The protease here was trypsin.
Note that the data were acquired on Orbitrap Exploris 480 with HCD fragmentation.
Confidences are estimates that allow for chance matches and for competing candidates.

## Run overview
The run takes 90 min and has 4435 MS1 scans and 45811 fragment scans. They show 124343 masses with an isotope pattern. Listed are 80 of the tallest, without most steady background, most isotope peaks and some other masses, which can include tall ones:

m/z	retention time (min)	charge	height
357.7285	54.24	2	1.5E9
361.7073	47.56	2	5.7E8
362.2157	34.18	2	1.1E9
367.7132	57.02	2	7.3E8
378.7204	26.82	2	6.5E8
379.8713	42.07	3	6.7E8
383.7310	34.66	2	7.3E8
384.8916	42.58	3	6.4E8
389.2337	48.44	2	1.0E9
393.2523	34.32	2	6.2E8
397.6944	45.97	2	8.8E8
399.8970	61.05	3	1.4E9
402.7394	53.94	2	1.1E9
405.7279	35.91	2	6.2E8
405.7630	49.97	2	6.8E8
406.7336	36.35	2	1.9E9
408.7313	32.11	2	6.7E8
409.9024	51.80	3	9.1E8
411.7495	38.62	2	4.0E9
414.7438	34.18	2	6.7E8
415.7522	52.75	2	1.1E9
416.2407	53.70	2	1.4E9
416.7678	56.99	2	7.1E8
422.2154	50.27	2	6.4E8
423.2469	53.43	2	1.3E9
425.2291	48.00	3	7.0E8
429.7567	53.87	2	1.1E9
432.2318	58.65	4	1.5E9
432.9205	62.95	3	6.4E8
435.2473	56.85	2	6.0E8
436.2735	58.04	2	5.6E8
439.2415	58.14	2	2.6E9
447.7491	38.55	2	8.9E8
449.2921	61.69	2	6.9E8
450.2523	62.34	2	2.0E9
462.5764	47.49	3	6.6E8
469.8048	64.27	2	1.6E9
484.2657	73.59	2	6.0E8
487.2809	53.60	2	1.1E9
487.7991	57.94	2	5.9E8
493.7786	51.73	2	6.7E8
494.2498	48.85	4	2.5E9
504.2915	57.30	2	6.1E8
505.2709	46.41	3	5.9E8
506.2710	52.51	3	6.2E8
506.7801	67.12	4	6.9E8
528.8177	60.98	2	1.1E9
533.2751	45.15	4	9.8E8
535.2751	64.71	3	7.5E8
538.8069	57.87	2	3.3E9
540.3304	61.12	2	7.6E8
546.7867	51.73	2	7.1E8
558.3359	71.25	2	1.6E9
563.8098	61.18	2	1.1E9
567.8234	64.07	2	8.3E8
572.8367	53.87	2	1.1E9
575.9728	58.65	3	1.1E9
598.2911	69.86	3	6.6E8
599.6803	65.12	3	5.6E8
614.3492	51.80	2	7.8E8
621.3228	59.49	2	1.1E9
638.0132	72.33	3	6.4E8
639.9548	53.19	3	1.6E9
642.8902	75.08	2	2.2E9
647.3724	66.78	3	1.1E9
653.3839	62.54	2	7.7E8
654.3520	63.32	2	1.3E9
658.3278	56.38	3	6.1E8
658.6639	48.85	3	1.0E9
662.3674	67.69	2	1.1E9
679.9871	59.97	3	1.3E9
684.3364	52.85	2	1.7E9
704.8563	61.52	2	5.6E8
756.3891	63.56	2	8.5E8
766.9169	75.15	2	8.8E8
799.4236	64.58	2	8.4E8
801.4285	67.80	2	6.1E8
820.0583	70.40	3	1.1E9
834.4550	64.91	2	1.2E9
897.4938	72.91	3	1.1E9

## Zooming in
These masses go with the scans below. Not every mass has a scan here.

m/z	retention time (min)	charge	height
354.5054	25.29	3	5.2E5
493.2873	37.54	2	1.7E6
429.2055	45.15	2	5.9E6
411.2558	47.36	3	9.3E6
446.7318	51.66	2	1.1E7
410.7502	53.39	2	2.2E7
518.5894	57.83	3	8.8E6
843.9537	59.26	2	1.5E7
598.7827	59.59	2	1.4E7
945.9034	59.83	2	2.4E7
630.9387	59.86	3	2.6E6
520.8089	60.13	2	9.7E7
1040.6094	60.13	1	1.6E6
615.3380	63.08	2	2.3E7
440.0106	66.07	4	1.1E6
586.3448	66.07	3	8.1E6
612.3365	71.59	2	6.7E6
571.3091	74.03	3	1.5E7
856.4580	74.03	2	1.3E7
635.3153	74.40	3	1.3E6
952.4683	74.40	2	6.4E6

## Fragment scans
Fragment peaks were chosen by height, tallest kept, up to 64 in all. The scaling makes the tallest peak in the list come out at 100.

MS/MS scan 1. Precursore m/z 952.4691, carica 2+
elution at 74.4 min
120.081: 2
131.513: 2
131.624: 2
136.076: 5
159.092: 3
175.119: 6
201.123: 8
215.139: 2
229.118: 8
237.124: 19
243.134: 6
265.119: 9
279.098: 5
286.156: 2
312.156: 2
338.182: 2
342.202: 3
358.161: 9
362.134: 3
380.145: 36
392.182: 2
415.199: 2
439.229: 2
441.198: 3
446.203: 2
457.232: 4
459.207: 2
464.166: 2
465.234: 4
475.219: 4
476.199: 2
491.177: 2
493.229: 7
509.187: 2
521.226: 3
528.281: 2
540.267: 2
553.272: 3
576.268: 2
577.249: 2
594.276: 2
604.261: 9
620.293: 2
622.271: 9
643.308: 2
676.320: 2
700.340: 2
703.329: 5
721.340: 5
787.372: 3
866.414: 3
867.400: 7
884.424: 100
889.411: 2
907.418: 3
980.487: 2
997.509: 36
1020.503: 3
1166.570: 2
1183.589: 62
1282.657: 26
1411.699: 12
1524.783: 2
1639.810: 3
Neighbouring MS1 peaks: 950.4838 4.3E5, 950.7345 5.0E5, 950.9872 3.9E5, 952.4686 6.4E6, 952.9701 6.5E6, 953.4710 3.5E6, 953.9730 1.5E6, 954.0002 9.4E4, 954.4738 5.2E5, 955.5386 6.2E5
Peak assignments: F immonium 120.081; Y immonium 136.076; W immonium 159.092; y1 175.119; int. DL-CO 201.123; int. LE-CO 215.139; int. DL 229.118; a2 237.124; int. LE 243.134; b2 265.119; int. YD 279.098; int. VW 286.156; y2 338.182; int. LEV 342.202; int. DLE 358.161; b3-H2O 362.134; b3 380.145; int. YDL 392.182; int. EVW 415.199; y3 439.229; int. PSFN 446.203; int. DLEV 457.232; a4 465.234; b4-H2O 475.219; b4 493.229; int. YDLE 521.226; int. LEVW 528.281; y4 553.272; a5 594.276; b5-H2O 604.261; b5 622.271; y5 700.340; b6-H2O 703.329; b6 721.340; y6 787.372; y7-H2O 866.414; y7-NH3 867.400; y7 884.424; b7-H2O 889.411; b7 907.418; y8-NH3 980.487; y8 997.509; b8 1020.503; y9-NH3 1166.570; y9 1183.589; y10 1282.657; y11 1411.699; y12 1524.783; y13 1639.810
Possible identities:
1. TYDLEVWLPSFNTYR (prob. 99%)

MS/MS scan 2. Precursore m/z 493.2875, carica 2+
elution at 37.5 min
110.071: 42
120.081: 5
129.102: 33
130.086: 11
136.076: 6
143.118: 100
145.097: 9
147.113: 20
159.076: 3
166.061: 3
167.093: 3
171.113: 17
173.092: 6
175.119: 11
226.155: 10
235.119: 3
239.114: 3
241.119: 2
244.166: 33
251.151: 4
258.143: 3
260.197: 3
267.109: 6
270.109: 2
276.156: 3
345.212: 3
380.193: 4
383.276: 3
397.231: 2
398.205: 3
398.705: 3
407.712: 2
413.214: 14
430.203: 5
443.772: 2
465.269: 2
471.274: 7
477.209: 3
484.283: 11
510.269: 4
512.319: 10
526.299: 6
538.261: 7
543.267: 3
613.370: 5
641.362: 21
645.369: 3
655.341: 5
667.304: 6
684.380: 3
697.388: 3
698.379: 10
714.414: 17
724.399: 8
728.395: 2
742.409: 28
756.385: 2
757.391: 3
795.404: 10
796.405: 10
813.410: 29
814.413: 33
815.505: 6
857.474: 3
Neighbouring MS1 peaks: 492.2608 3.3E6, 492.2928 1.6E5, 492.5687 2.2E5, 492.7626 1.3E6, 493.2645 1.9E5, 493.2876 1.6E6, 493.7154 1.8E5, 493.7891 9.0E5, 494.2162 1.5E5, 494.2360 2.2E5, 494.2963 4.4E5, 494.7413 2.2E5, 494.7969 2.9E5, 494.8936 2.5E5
Peak assignments: y1-H2O 129.102; y1-NH3 130.086; y1 147.113; y2-H2O 226.155; y2 244.166; y3 345.212; b3 383.276; precursor-H2O²⁺ 484.283; b4 512.319; a5 613.370; b5 641.362; y6-H2O 698.379; a6 714.414; b6-H2O 724.399; b6 742.409
Possible identities:
1. RILEETPK (prob. 99%)

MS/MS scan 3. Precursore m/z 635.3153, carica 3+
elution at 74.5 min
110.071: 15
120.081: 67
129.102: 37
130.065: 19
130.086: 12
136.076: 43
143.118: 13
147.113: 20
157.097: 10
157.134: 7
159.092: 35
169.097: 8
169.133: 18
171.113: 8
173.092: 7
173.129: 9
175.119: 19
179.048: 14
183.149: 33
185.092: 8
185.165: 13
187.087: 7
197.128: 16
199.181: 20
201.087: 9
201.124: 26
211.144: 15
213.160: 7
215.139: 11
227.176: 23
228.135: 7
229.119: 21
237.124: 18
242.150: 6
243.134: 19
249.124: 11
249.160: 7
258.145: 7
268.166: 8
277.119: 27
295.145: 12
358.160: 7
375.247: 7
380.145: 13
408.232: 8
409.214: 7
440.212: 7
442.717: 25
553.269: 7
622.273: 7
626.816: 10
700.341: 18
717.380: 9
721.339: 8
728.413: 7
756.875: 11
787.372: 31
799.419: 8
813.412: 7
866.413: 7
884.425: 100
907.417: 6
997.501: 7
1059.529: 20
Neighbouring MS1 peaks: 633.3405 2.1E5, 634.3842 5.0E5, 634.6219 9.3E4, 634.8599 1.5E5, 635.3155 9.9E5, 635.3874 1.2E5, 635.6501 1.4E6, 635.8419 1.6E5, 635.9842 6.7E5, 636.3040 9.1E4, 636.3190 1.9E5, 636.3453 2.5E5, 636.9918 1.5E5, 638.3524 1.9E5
The same neutral mass as scan 1, at another charge and at about the same time. Shared peaks include that scan's b6, b7, y1, y4, y5, y6, y7 and y8.
Peak assignments: F immonium 120.081; Y immonium 136.076; int. PS-CO 157.097; W immonium 159.092; y1 175.119; int. LP-CO 183.149; int. PS 185.092; int. DL-CO 201.124; int. LP 211.144; int. LE-CO 215.139; int. DL 229.119; a2 237.124; int. LE 243.134; int. DLE 358.160; b3 380.145; y7²⁺ 442.717; y4 553.269; b5 622.273; y5 700.341; b6 721.339; y6 787.372; y7-H2O 866.413; y7 884.425; b7 907.417; y8 997.501
Possible identities:
1. TYDLEVWLPSFNTYR (prob. 99%)

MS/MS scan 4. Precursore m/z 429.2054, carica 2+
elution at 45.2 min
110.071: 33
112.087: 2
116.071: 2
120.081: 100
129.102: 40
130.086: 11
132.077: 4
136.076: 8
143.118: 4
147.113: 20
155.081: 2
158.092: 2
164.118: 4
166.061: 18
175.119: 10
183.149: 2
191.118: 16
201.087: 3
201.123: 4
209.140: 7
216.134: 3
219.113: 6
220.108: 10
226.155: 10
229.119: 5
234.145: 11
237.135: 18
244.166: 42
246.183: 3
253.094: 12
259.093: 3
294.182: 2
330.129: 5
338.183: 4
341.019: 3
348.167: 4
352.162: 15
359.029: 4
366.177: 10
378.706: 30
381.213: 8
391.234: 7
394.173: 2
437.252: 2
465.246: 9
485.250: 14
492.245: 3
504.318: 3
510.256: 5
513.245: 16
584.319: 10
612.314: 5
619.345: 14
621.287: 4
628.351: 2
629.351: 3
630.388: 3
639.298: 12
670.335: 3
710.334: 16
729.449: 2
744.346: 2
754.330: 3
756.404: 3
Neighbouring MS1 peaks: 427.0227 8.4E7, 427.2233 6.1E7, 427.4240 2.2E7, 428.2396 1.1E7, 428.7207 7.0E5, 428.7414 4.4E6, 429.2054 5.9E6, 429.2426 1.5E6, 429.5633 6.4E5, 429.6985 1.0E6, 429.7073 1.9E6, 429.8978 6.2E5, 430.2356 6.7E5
Peak assignments: F immonium 120.081; y1-H2O 129.102; y1-NH3 130.086; y1 147.113; a2 191.118; y2-H2O 216.134; b2 219.113; y2 234.145; int. AEE 330.129; y3 381.213; y4-H2O 492.245; y4 510.256; y5-H2O 621.287; y5 639.298; y6 710.334
Possible identities:
1. FAEEFSK (prob. 99%)

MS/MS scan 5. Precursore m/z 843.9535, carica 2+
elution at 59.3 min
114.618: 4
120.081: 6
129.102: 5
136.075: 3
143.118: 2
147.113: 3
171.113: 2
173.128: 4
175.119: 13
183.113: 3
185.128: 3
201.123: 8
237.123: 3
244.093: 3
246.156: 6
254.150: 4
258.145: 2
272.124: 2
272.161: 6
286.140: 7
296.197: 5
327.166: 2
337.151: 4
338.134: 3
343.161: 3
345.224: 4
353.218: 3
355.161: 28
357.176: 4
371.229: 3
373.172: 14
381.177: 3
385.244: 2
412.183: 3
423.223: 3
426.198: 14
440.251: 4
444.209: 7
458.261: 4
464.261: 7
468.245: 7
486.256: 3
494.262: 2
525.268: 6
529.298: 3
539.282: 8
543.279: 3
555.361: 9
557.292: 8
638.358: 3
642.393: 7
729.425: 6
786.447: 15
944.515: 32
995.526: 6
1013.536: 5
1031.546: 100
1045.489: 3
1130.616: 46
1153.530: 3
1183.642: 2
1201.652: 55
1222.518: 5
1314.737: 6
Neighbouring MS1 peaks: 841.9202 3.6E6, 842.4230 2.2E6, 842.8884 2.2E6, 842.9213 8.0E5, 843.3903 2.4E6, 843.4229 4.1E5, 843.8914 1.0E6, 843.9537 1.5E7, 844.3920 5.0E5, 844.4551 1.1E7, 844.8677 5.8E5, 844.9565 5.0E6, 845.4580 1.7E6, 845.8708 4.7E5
Peak assignments: int. AV-CO 143.118; int. AV 171.113; int. LS-CO 173.128; y1 175.119; int. LS-H2O 183.113; int. IA 185.128; int. LS 201.123; y2 246.156; int. SIA-H2O 254.150; a3 258.145; int. SSP 272.124; int. SIA 272.161; b3 286.140; y3 345.224; b4-H2O 355.161; int. SIAV 371.229; b4 373.172; int. LSIA 385.244; a5 458.261; b5-H2O 468.245; b5 486.256; a6 529.298; b6-H2O 539.282; y5 555.361; b6 557.292; y6 642.393; y7 729.425; y8 786.447; y10 944.515; y11-H2O 1013.536; y11 1031.546; y12 1130.616; y13-H2O 1183.642; y13 1201.652; y14 1314.737
Possible identities:
1. GDLSIAVSTGGSSPIVAR (prob. 99%)

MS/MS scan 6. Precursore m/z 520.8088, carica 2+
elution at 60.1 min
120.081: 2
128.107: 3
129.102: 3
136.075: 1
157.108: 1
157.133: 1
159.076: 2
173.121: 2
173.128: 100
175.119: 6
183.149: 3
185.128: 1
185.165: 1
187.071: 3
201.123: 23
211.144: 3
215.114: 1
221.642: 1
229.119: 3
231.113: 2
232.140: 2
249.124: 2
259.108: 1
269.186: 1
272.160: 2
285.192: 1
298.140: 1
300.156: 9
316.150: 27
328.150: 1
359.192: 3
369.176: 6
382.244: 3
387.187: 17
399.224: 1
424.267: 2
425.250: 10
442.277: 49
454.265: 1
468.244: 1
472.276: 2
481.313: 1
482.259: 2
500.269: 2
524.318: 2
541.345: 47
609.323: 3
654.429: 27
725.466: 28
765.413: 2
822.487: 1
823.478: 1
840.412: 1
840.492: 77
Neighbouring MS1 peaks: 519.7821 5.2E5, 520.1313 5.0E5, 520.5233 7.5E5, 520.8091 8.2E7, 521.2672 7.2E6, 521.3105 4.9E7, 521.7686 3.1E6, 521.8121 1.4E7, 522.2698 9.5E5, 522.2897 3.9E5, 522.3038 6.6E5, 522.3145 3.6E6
Peak assignments: y1-H2O 157.108; int. AI-CO 157.133; int. DA-CO 159.076; a2 173.128; y1 175.119; int. PI-CO 183.149; int. AI 185.128; int. DA 187.071; b2 201.123; int. PI 211.144; y2-NH3 215.114; int. ID 229.119; y2 232.140; b3-H2O 298.140; int. IDA 300.156; b3 316.150; a4 359.192; b4-H2O 369.176; b4 387.187; int. DAIV 399.224; y4-H2O 424.267; y4-NH3 425.250; y4 442.277; a5 472.276; b5-H2O 482.259; b5 500.269; y5-NH3 524.318; y5 541.345; y6 654.429; y7 725.466; y8-H2O 822.487; y8 840.492
Possible identities:
1. SIDAIVPIGR (prob. 99%)

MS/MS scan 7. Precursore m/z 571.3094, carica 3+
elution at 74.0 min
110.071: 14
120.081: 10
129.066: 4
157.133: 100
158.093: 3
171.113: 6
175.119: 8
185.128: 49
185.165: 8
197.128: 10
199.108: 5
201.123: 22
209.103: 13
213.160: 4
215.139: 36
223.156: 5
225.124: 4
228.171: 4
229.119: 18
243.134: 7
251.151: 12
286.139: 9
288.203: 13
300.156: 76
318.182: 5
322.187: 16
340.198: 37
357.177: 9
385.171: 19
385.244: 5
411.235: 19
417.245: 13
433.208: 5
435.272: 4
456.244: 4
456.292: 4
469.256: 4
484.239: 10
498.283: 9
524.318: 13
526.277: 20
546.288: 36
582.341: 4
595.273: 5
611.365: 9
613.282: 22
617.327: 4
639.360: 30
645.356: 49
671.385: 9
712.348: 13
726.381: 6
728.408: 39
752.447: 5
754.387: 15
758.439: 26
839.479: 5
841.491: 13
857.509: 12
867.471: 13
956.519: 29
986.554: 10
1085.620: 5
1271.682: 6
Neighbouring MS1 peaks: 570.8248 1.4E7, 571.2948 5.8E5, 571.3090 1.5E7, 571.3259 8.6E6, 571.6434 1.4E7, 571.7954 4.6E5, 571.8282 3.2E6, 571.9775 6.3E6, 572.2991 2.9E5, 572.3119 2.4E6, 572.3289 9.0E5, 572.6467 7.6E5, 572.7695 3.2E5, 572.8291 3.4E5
Peak assignments: y1-NH3 158.093; y1 175.119; a2 215.139; b2-H2O 225.124; b2 243.134; int. GEV 286.139; y2 288.203; int. PTGE 385.171; y3 417.245; int. PTGEV 484.239; y4 546.288; int. PTGEVE 613.282; y5 645.356; y6 758.439; y7 857.509; y8 986.554; y9 1085.620; y11 1271.682
Possible identities:
1. EIPTGEVEVLVEELR (prob. 99%)

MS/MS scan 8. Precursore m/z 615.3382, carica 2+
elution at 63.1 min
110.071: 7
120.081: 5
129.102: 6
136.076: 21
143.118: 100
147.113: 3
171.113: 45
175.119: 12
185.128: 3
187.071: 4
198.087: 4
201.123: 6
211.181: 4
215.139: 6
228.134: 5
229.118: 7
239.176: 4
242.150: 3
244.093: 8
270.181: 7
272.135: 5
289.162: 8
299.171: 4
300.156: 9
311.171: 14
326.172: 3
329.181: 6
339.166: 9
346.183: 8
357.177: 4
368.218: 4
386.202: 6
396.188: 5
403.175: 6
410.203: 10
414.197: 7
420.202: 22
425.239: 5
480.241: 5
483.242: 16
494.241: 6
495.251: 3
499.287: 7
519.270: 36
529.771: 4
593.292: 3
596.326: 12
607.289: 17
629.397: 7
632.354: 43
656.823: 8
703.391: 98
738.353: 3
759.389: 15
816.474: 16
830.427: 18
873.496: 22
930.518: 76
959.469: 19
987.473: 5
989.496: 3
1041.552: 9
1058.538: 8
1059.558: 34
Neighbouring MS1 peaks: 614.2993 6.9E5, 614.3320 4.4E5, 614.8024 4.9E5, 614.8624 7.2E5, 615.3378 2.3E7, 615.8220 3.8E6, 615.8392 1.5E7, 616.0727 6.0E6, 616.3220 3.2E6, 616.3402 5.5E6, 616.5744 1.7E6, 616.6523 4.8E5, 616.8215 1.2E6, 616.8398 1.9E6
Peak assignments: a2 143.118; b2 171.113; y1 175.119; int. IA 185.128; int. EG 187.071; int. GGI 228.134; int. GIA 242.150; int. EGG 244.093; y2-NH3 272.135; y2 289.162; int. GGIA 299.171; b3 300.156; a4 329.181; b4-H2O 339.166; b4 357.177; a5 386.202; b5-H2O 396.188; y3-NH3 403.175; b5 414.197; y3 420.202; y4 519.270; y5 632.354; y6 703.391; y7 816.474; y8 873.496; y9 930.518; y10-H2O 1041.552; y10 1059.558
Possible identities:
1. GLEGGIALVMNR (prob. 99%)

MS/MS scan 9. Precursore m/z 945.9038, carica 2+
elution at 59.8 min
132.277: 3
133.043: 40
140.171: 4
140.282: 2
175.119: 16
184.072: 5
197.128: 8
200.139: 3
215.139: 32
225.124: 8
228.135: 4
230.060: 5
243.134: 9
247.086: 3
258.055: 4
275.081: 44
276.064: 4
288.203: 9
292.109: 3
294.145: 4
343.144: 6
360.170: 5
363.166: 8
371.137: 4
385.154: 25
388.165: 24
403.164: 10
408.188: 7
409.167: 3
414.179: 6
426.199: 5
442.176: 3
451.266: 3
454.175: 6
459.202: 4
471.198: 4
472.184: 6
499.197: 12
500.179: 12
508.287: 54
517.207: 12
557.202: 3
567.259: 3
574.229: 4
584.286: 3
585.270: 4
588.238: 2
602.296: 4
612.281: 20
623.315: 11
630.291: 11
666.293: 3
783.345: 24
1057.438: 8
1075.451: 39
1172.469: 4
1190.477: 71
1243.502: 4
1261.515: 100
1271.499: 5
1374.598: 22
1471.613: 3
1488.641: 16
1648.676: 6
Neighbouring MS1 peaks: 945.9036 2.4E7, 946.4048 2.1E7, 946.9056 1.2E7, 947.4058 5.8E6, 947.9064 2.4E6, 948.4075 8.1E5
Peak assignments: C(cam) immonium 133.043; y1 175.119; int. NL-CO 200.139; a2 215.139; b2-H2O 225.124; int. NL 228.135; b2 243.134; int. C(cam)N-CO 247.086; int. C(cam)N 275.081; int. C(cam)D 276.064; y2 288.203; b3-H2O 385.154; int. IC(cam)N 388.165; b3 403.164; y3 451.266; int. C(cam)NLA 459.202; b4-H2O 499.197; b4-NH3 500.179; y4 508.287; b4 517.207; a5 602.296; b5-H2O 612.281; y5 623.315; b5 630.291; y6 783.345; y8-H2O 1057.438; y8 1075.451; y9-H2O 1172.469; y9 1190.477; y10-H2O 1243.502; y10 1261.515; y11 1374.598; y12-NH3 1471.613; y12 1488.641; y13 1648.676
Possible identities:
1. EIC(cam)NLADEYC(cam)DGYLR (prob. 99%)

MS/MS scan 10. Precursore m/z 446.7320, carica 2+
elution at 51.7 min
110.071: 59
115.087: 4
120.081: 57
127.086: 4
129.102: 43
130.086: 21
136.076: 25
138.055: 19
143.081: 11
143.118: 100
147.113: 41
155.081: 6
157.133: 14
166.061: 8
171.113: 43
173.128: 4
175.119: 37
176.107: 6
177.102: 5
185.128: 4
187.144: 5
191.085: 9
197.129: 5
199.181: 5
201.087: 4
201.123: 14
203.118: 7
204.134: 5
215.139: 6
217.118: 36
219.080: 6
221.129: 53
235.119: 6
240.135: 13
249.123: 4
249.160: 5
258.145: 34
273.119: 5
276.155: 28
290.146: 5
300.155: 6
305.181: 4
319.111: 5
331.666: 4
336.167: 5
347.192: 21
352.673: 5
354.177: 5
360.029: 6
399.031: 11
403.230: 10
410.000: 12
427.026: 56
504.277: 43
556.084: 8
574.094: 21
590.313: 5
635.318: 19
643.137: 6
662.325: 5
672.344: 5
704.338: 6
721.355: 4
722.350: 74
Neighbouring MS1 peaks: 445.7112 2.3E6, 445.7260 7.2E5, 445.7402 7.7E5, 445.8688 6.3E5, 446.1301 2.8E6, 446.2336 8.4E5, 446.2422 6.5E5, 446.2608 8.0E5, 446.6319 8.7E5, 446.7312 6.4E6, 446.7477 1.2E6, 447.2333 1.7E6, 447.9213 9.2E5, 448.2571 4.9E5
Peak assignments: a2 143.118; b2 171.113; y1 175.119; b3-H2O 240.135; b3 258.145; y2-NH3 273.119; y2 290.146; y6-H2O²⁺ 352.673; y3 403.230; y4 504.277; y5 635.318; y6-H2O 704.338; y6 722.350
Possible identities:
1. GLSMTLDR (prob. 99%)

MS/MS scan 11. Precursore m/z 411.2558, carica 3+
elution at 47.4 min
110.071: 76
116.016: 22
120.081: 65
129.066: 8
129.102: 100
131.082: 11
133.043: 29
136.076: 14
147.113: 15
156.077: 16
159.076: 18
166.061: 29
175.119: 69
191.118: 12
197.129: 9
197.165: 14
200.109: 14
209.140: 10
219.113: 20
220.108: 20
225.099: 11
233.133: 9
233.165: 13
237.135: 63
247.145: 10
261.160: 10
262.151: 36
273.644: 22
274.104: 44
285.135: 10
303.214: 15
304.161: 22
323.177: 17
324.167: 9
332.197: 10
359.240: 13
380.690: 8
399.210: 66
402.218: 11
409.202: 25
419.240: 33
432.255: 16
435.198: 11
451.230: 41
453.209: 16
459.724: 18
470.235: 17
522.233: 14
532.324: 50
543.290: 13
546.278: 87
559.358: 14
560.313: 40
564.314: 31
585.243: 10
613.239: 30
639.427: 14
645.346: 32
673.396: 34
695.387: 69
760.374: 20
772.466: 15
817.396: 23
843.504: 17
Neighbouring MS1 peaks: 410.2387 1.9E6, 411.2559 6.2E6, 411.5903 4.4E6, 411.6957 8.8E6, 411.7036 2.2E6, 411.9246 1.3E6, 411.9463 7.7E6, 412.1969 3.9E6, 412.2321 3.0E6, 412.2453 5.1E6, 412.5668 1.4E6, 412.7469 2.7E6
Peak assignments: F immonium 120.081; y1 175.119; y2 303.214; y3 432.255; y4-NH3 543.290; b5 559.358; y4 560.313; y5 673.396; y6 772.466; y7 843.504
Possible identities:
1. KLFAVIQEKR (prob. 99%)
Likely co-fragmented peptide: VHSEC(cam)LTGDVFHSR, charge 4, m/z 411.70; its peaks: b2 237.135; y2 262.151; b3 324.167; y3 399.210; b4 453.209; y4 546.278; b5 613.239; y5 645.346; y6 760.374; y7 817.396

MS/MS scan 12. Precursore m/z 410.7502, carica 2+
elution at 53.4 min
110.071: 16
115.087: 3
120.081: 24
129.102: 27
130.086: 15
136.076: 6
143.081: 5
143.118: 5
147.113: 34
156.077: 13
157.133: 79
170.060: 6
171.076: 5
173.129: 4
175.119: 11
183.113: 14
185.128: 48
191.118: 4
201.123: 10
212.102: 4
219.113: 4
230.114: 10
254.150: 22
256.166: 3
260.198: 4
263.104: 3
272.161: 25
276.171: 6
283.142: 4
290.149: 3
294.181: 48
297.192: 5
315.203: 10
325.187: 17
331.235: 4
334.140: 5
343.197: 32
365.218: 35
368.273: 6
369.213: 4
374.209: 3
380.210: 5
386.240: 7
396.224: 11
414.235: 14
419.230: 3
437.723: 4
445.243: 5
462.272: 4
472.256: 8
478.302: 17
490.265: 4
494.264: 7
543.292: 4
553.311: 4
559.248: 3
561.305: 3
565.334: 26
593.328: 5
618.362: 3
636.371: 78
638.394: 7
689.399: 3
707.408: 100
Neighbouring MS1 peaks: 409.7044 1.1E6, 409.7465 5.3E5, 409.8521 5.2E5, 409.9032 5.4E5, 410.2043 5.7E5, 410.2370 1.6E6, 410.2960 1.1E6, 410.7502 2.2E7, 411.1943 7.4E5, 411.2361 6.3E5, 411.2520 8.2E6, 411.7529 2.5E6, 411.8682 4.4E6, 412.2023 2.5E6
Peak assignments: int. AA-CO 115.087; F immonium 120.081; y1-H2O 129.102; y1-NH3 130.086; int. AA 143.081; y1 147.113; a2 157.133; int. SL-CO 173.129; int. SL-H2O 183.113; b2 185.128; int. AF-CO 191.118; int. SL 201.123; int. AAS-H2O 212.102; int. AF 219.113; int. AAS 230.114; int. ASL-H2O 254.150; b3 256.166; int. ASL 272.161; y2-H2O 276.171; y2 294.181; a4 315.203; b4-H2O 325.187; b4 343.197; y3 365.218; int. SLAF 419.230; y4 478.302; y5 565.334; y6-H2O 618.362; y6 636.371; y7-H2O 689.399; y7 707.408
Possible identities:
1. IAASLAFK (prob. 99%)

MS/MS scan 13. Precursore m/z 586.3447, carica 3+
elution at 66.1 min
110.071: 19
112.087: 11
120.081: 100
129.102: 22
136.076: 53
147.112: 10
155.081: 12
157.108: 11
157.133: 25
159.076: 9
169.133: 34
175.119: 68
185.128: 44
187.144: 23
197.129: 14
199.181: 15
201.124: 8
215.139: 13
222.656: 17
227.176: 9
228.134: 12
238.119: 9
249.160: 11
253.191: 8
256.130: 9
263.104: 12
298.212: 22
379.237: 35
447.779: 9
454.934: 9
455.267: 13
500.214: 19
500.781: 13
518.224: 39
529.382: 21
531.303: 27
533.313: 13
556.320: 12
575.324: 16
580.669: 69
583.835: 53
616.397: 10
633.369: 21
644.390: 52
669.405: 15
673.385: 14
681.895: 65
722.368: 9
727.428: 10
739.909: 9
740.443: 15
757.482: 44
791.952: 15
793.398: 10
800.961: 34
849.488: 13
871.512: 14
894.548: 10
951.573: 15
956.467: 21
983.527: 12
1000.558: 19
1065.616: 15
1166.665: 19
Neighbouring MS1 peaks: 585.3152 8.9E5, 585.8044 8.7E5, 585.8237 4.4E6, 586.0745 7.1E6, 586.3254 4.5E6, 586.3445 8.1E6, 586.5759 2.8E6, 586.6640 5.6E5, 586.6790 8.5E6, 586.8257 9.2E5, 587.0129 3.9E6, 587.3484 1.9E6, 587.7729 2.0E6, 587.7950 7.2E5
Peak assignments: R-NH3 immonium 112.087; F immonium 120.081; y1-H2O 157.108; int. AL-CO 157.133; y1 175.119; int. AL 185.128; int. LL-CO 199.181; y3²⁺ 222.656; int. LL 227.176; int. LN 228.134; int. ALL 298.212; b7²⁺ 379.237; b9²⁺ 500.781; b5 531.303; y4-NH3 556.320; precursor-NH3³⁺ 580.669; b11-H2O²⁺ 583.835; a6 616.397; b6 644.390; y5-NH3 669.405; y13²⁺ 727.428; b7-NH3 740.443; b14²⁺ 791.952; y14²⁺ 800.961; b8 871.512; b9-NH3 983.527; b9 1000.558; b11-H2O 1166.665
Possible identities:
1. RFGVALLNEALELRR (prob. 99%)

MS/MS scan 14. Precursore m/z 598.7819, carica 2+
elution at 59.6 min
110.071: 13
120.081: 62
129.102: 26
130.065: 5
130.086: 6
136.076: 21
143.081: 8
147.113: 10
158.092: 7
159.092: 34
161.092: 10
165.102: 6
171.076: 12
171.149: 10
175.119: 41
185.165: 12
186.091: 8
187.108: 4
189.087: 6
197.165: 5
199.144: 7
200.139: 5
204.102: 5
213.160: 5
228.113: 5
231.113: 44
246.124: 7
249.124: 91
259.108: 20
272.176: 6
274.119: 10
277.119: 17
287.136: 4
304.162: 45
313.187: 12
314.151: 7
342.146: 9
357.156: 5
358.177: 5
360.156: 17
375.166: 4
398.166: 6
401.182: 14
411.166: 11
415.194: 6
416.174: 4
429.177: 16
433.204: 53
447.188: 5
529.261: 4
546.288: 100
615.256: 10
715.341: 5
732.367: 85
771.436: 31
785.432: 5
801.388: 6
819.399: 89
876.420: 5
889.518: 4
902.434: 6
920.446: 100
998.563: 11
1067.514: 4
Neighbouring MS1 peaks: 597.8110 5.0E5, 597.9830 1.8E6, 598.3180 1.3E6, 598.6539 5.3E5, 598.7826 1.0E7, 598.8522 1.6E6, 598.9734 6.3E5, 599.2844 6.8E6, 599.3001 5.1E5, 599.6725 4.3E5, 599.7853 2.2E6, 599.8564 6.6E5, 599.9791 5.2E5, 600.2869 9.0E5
Peak assignments: F immonium 120.081; y1-NH3 158.092; W immonium 159.092; int. TS-CO 161.092; int. TS-H2O 171.076; y1 175.119; int. TS 189.087; int. SW-CO 246.124; a2 249.124; b2-H2O 259.108; int. SW 274.119; b2 277.119; y2-NH3 287.136; y2 304.162; int. TSW-H2O 357.156; y5-NH3²⁺ 358.177; b3-H2O 360.156; int. TSW 375.166; y3-H2O 415.194; y3-NH3 416.174; y3 433.204; b4-H2O 447.188; y4-NH3 529.261; y4 546.288; y5-NH3 715.341; y5 732.367; y6-H2O 801.388; y6 819.399; y7-H2O 902.434; y7 920.446; y8 1067.514
Possible identities:
1. EFTSWIEER (prob. 99%)

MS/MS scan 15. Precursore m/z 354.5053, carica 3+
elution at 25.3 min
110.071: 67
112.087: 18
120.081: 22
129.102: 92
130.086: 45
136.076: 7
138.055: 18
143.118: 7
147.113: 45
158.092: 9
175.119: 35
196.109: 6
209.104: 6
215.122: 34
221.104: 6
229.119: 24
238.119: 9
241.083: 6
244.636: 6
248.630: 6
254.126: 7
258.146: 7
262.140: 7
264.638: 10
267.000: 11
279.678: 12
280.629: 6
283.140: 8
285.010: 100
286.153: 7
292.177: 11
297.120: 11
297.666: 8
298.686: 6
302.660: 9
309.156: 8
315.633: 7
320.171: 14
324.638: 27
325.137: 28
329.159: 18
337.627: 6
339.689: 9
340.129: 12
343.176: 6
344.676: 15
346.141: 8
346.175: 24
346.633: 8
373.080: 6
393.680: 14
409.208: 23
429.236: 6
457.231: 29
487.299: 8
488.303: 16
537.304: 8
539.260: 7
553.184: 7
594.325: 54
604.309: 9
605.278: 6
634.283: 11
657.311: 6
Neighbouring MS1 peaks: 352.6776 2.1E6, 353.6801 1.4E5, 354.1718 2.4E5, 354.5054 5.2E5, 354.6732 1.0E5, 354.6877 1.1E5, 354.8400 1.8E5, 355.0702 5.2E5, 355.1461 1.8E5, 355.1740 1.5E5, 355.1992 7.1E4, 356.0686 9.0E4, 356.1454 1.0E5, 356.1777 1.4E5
Peak assignments: H immonium 110.071; R-NH3 immonium 112.087; y1-H2O 129.102; y1-NH3 130.086; Y immonium 136.076; y1 147.113; b3²⁺ 229.119; y2-H2O 258.146; b4²⁺ 264.638; a2 292.177; b2 320.171; b5²⁺ 329.159; b6²⁺ 393.680; a3 429.236; b3 457.231; y5 605.278; b5 657.311
Possible identities:
1. RYHAEEEK (prob. 99%)

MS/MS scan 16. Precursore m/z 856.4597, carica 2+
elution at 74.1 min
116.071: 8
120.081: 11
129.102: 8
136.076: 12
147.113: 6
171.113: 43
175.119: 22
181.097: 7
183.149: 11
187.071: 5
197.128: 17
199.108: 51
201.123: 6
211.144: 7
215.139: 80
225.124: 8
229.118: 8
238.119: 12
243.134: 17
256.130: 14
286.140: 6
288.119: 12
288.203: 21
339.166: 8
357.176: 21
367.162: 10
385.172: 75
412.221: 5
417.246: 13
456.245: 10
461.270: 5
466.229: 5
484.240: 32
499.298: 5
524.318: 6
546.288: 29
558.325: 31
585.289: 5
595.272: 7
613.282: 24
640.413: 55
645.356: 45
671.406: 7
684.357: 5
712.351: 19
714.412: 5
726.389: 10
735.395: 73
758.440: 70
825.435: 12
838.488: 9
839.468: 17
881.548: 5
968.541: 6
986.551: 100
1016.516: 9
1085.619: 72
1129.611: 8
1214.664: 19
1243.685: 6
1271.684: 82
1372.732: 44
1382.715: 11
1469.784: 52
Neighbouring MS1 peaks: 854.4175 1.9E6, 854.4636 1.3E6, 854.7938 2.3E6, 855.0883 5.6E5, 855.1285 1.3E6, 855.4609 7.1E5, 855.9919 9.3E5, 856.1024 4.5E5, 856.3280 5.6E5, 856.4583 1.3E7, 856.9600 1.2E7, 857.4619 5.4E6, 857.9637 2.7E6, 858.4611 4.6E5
The same neutral mass as scan 7, at another charge and at about the same time. The peaks in common include scan 7's y2, y3, y4, y5, y6, y8, y9 and y11.
Peak assignments: int. PT-CO 171.113; y1 175.119; int. PT-H2O 181.097; int. IP-CO 183.149; int. GE 187.071; int. PT 199.108; int. EV-CO 201.123; int. IP 211.144; a2 215.139; b2-H2O 225.124; int. EV 229.118; int. PTG-H2O 238.119; b2 243.134; int. PTG 256.130; int. GEV 286.140; int. TGE 288.119; y2 288.203; int. PTGE 385.172; y3 417.246; int. PTGEV 484.240; y4 546.288; int. PTGEVE 613.282; y5 645.356; y13-H2O²⁺ 726.389; y13²⁺ 735.395; y6 758.440; y8-H2O 968.541; y8 986.551; y9 1085.619; y10 1214.664; y11 1271.684; y12 1372.732; y13 1469.784
Possible identities:
1. EIPTGEVEVLVEELR (prob. 99%)

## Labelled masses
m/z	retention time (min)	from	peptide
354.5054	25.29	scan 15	RYHAEEEK
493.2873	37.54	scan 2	RILEETPK
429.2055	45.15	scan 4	FAEEFSK
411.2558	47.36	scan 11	KLFAVIQEKR
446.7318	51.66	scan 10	GLSMTLDR
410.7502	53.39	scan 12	IAASLAFK
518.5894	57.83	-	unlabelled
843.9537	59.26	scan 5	GDLSIAVSTGGSSPIVAR
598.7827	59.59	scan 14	EFTSWIEER
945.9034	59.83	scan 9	EIC(cam)NLADEYC(cam)DGYLR
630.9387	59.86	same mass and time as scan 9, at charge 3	EIC(cam)NLADEYC(cam)DGYLR
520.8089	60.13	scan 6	SIDAIVPIGR
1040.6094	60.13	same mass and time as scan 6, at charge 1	SIDAIVPIGR
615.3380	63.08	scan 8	GLEGGIALVMNR
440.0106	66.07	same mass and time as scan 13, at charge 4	RFGVALLNEALELRR
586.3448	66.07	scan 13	RFGVALLNEALELRR
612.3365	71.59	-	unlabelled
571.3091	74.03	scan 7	EIPTGEVEVLVEELR
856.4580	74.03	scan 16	EIPTGEVEVLVEELR
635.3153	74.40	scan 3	TYDLEVWLPSFNTYR
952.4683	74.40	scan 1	TYDLEVWLPSFNTYR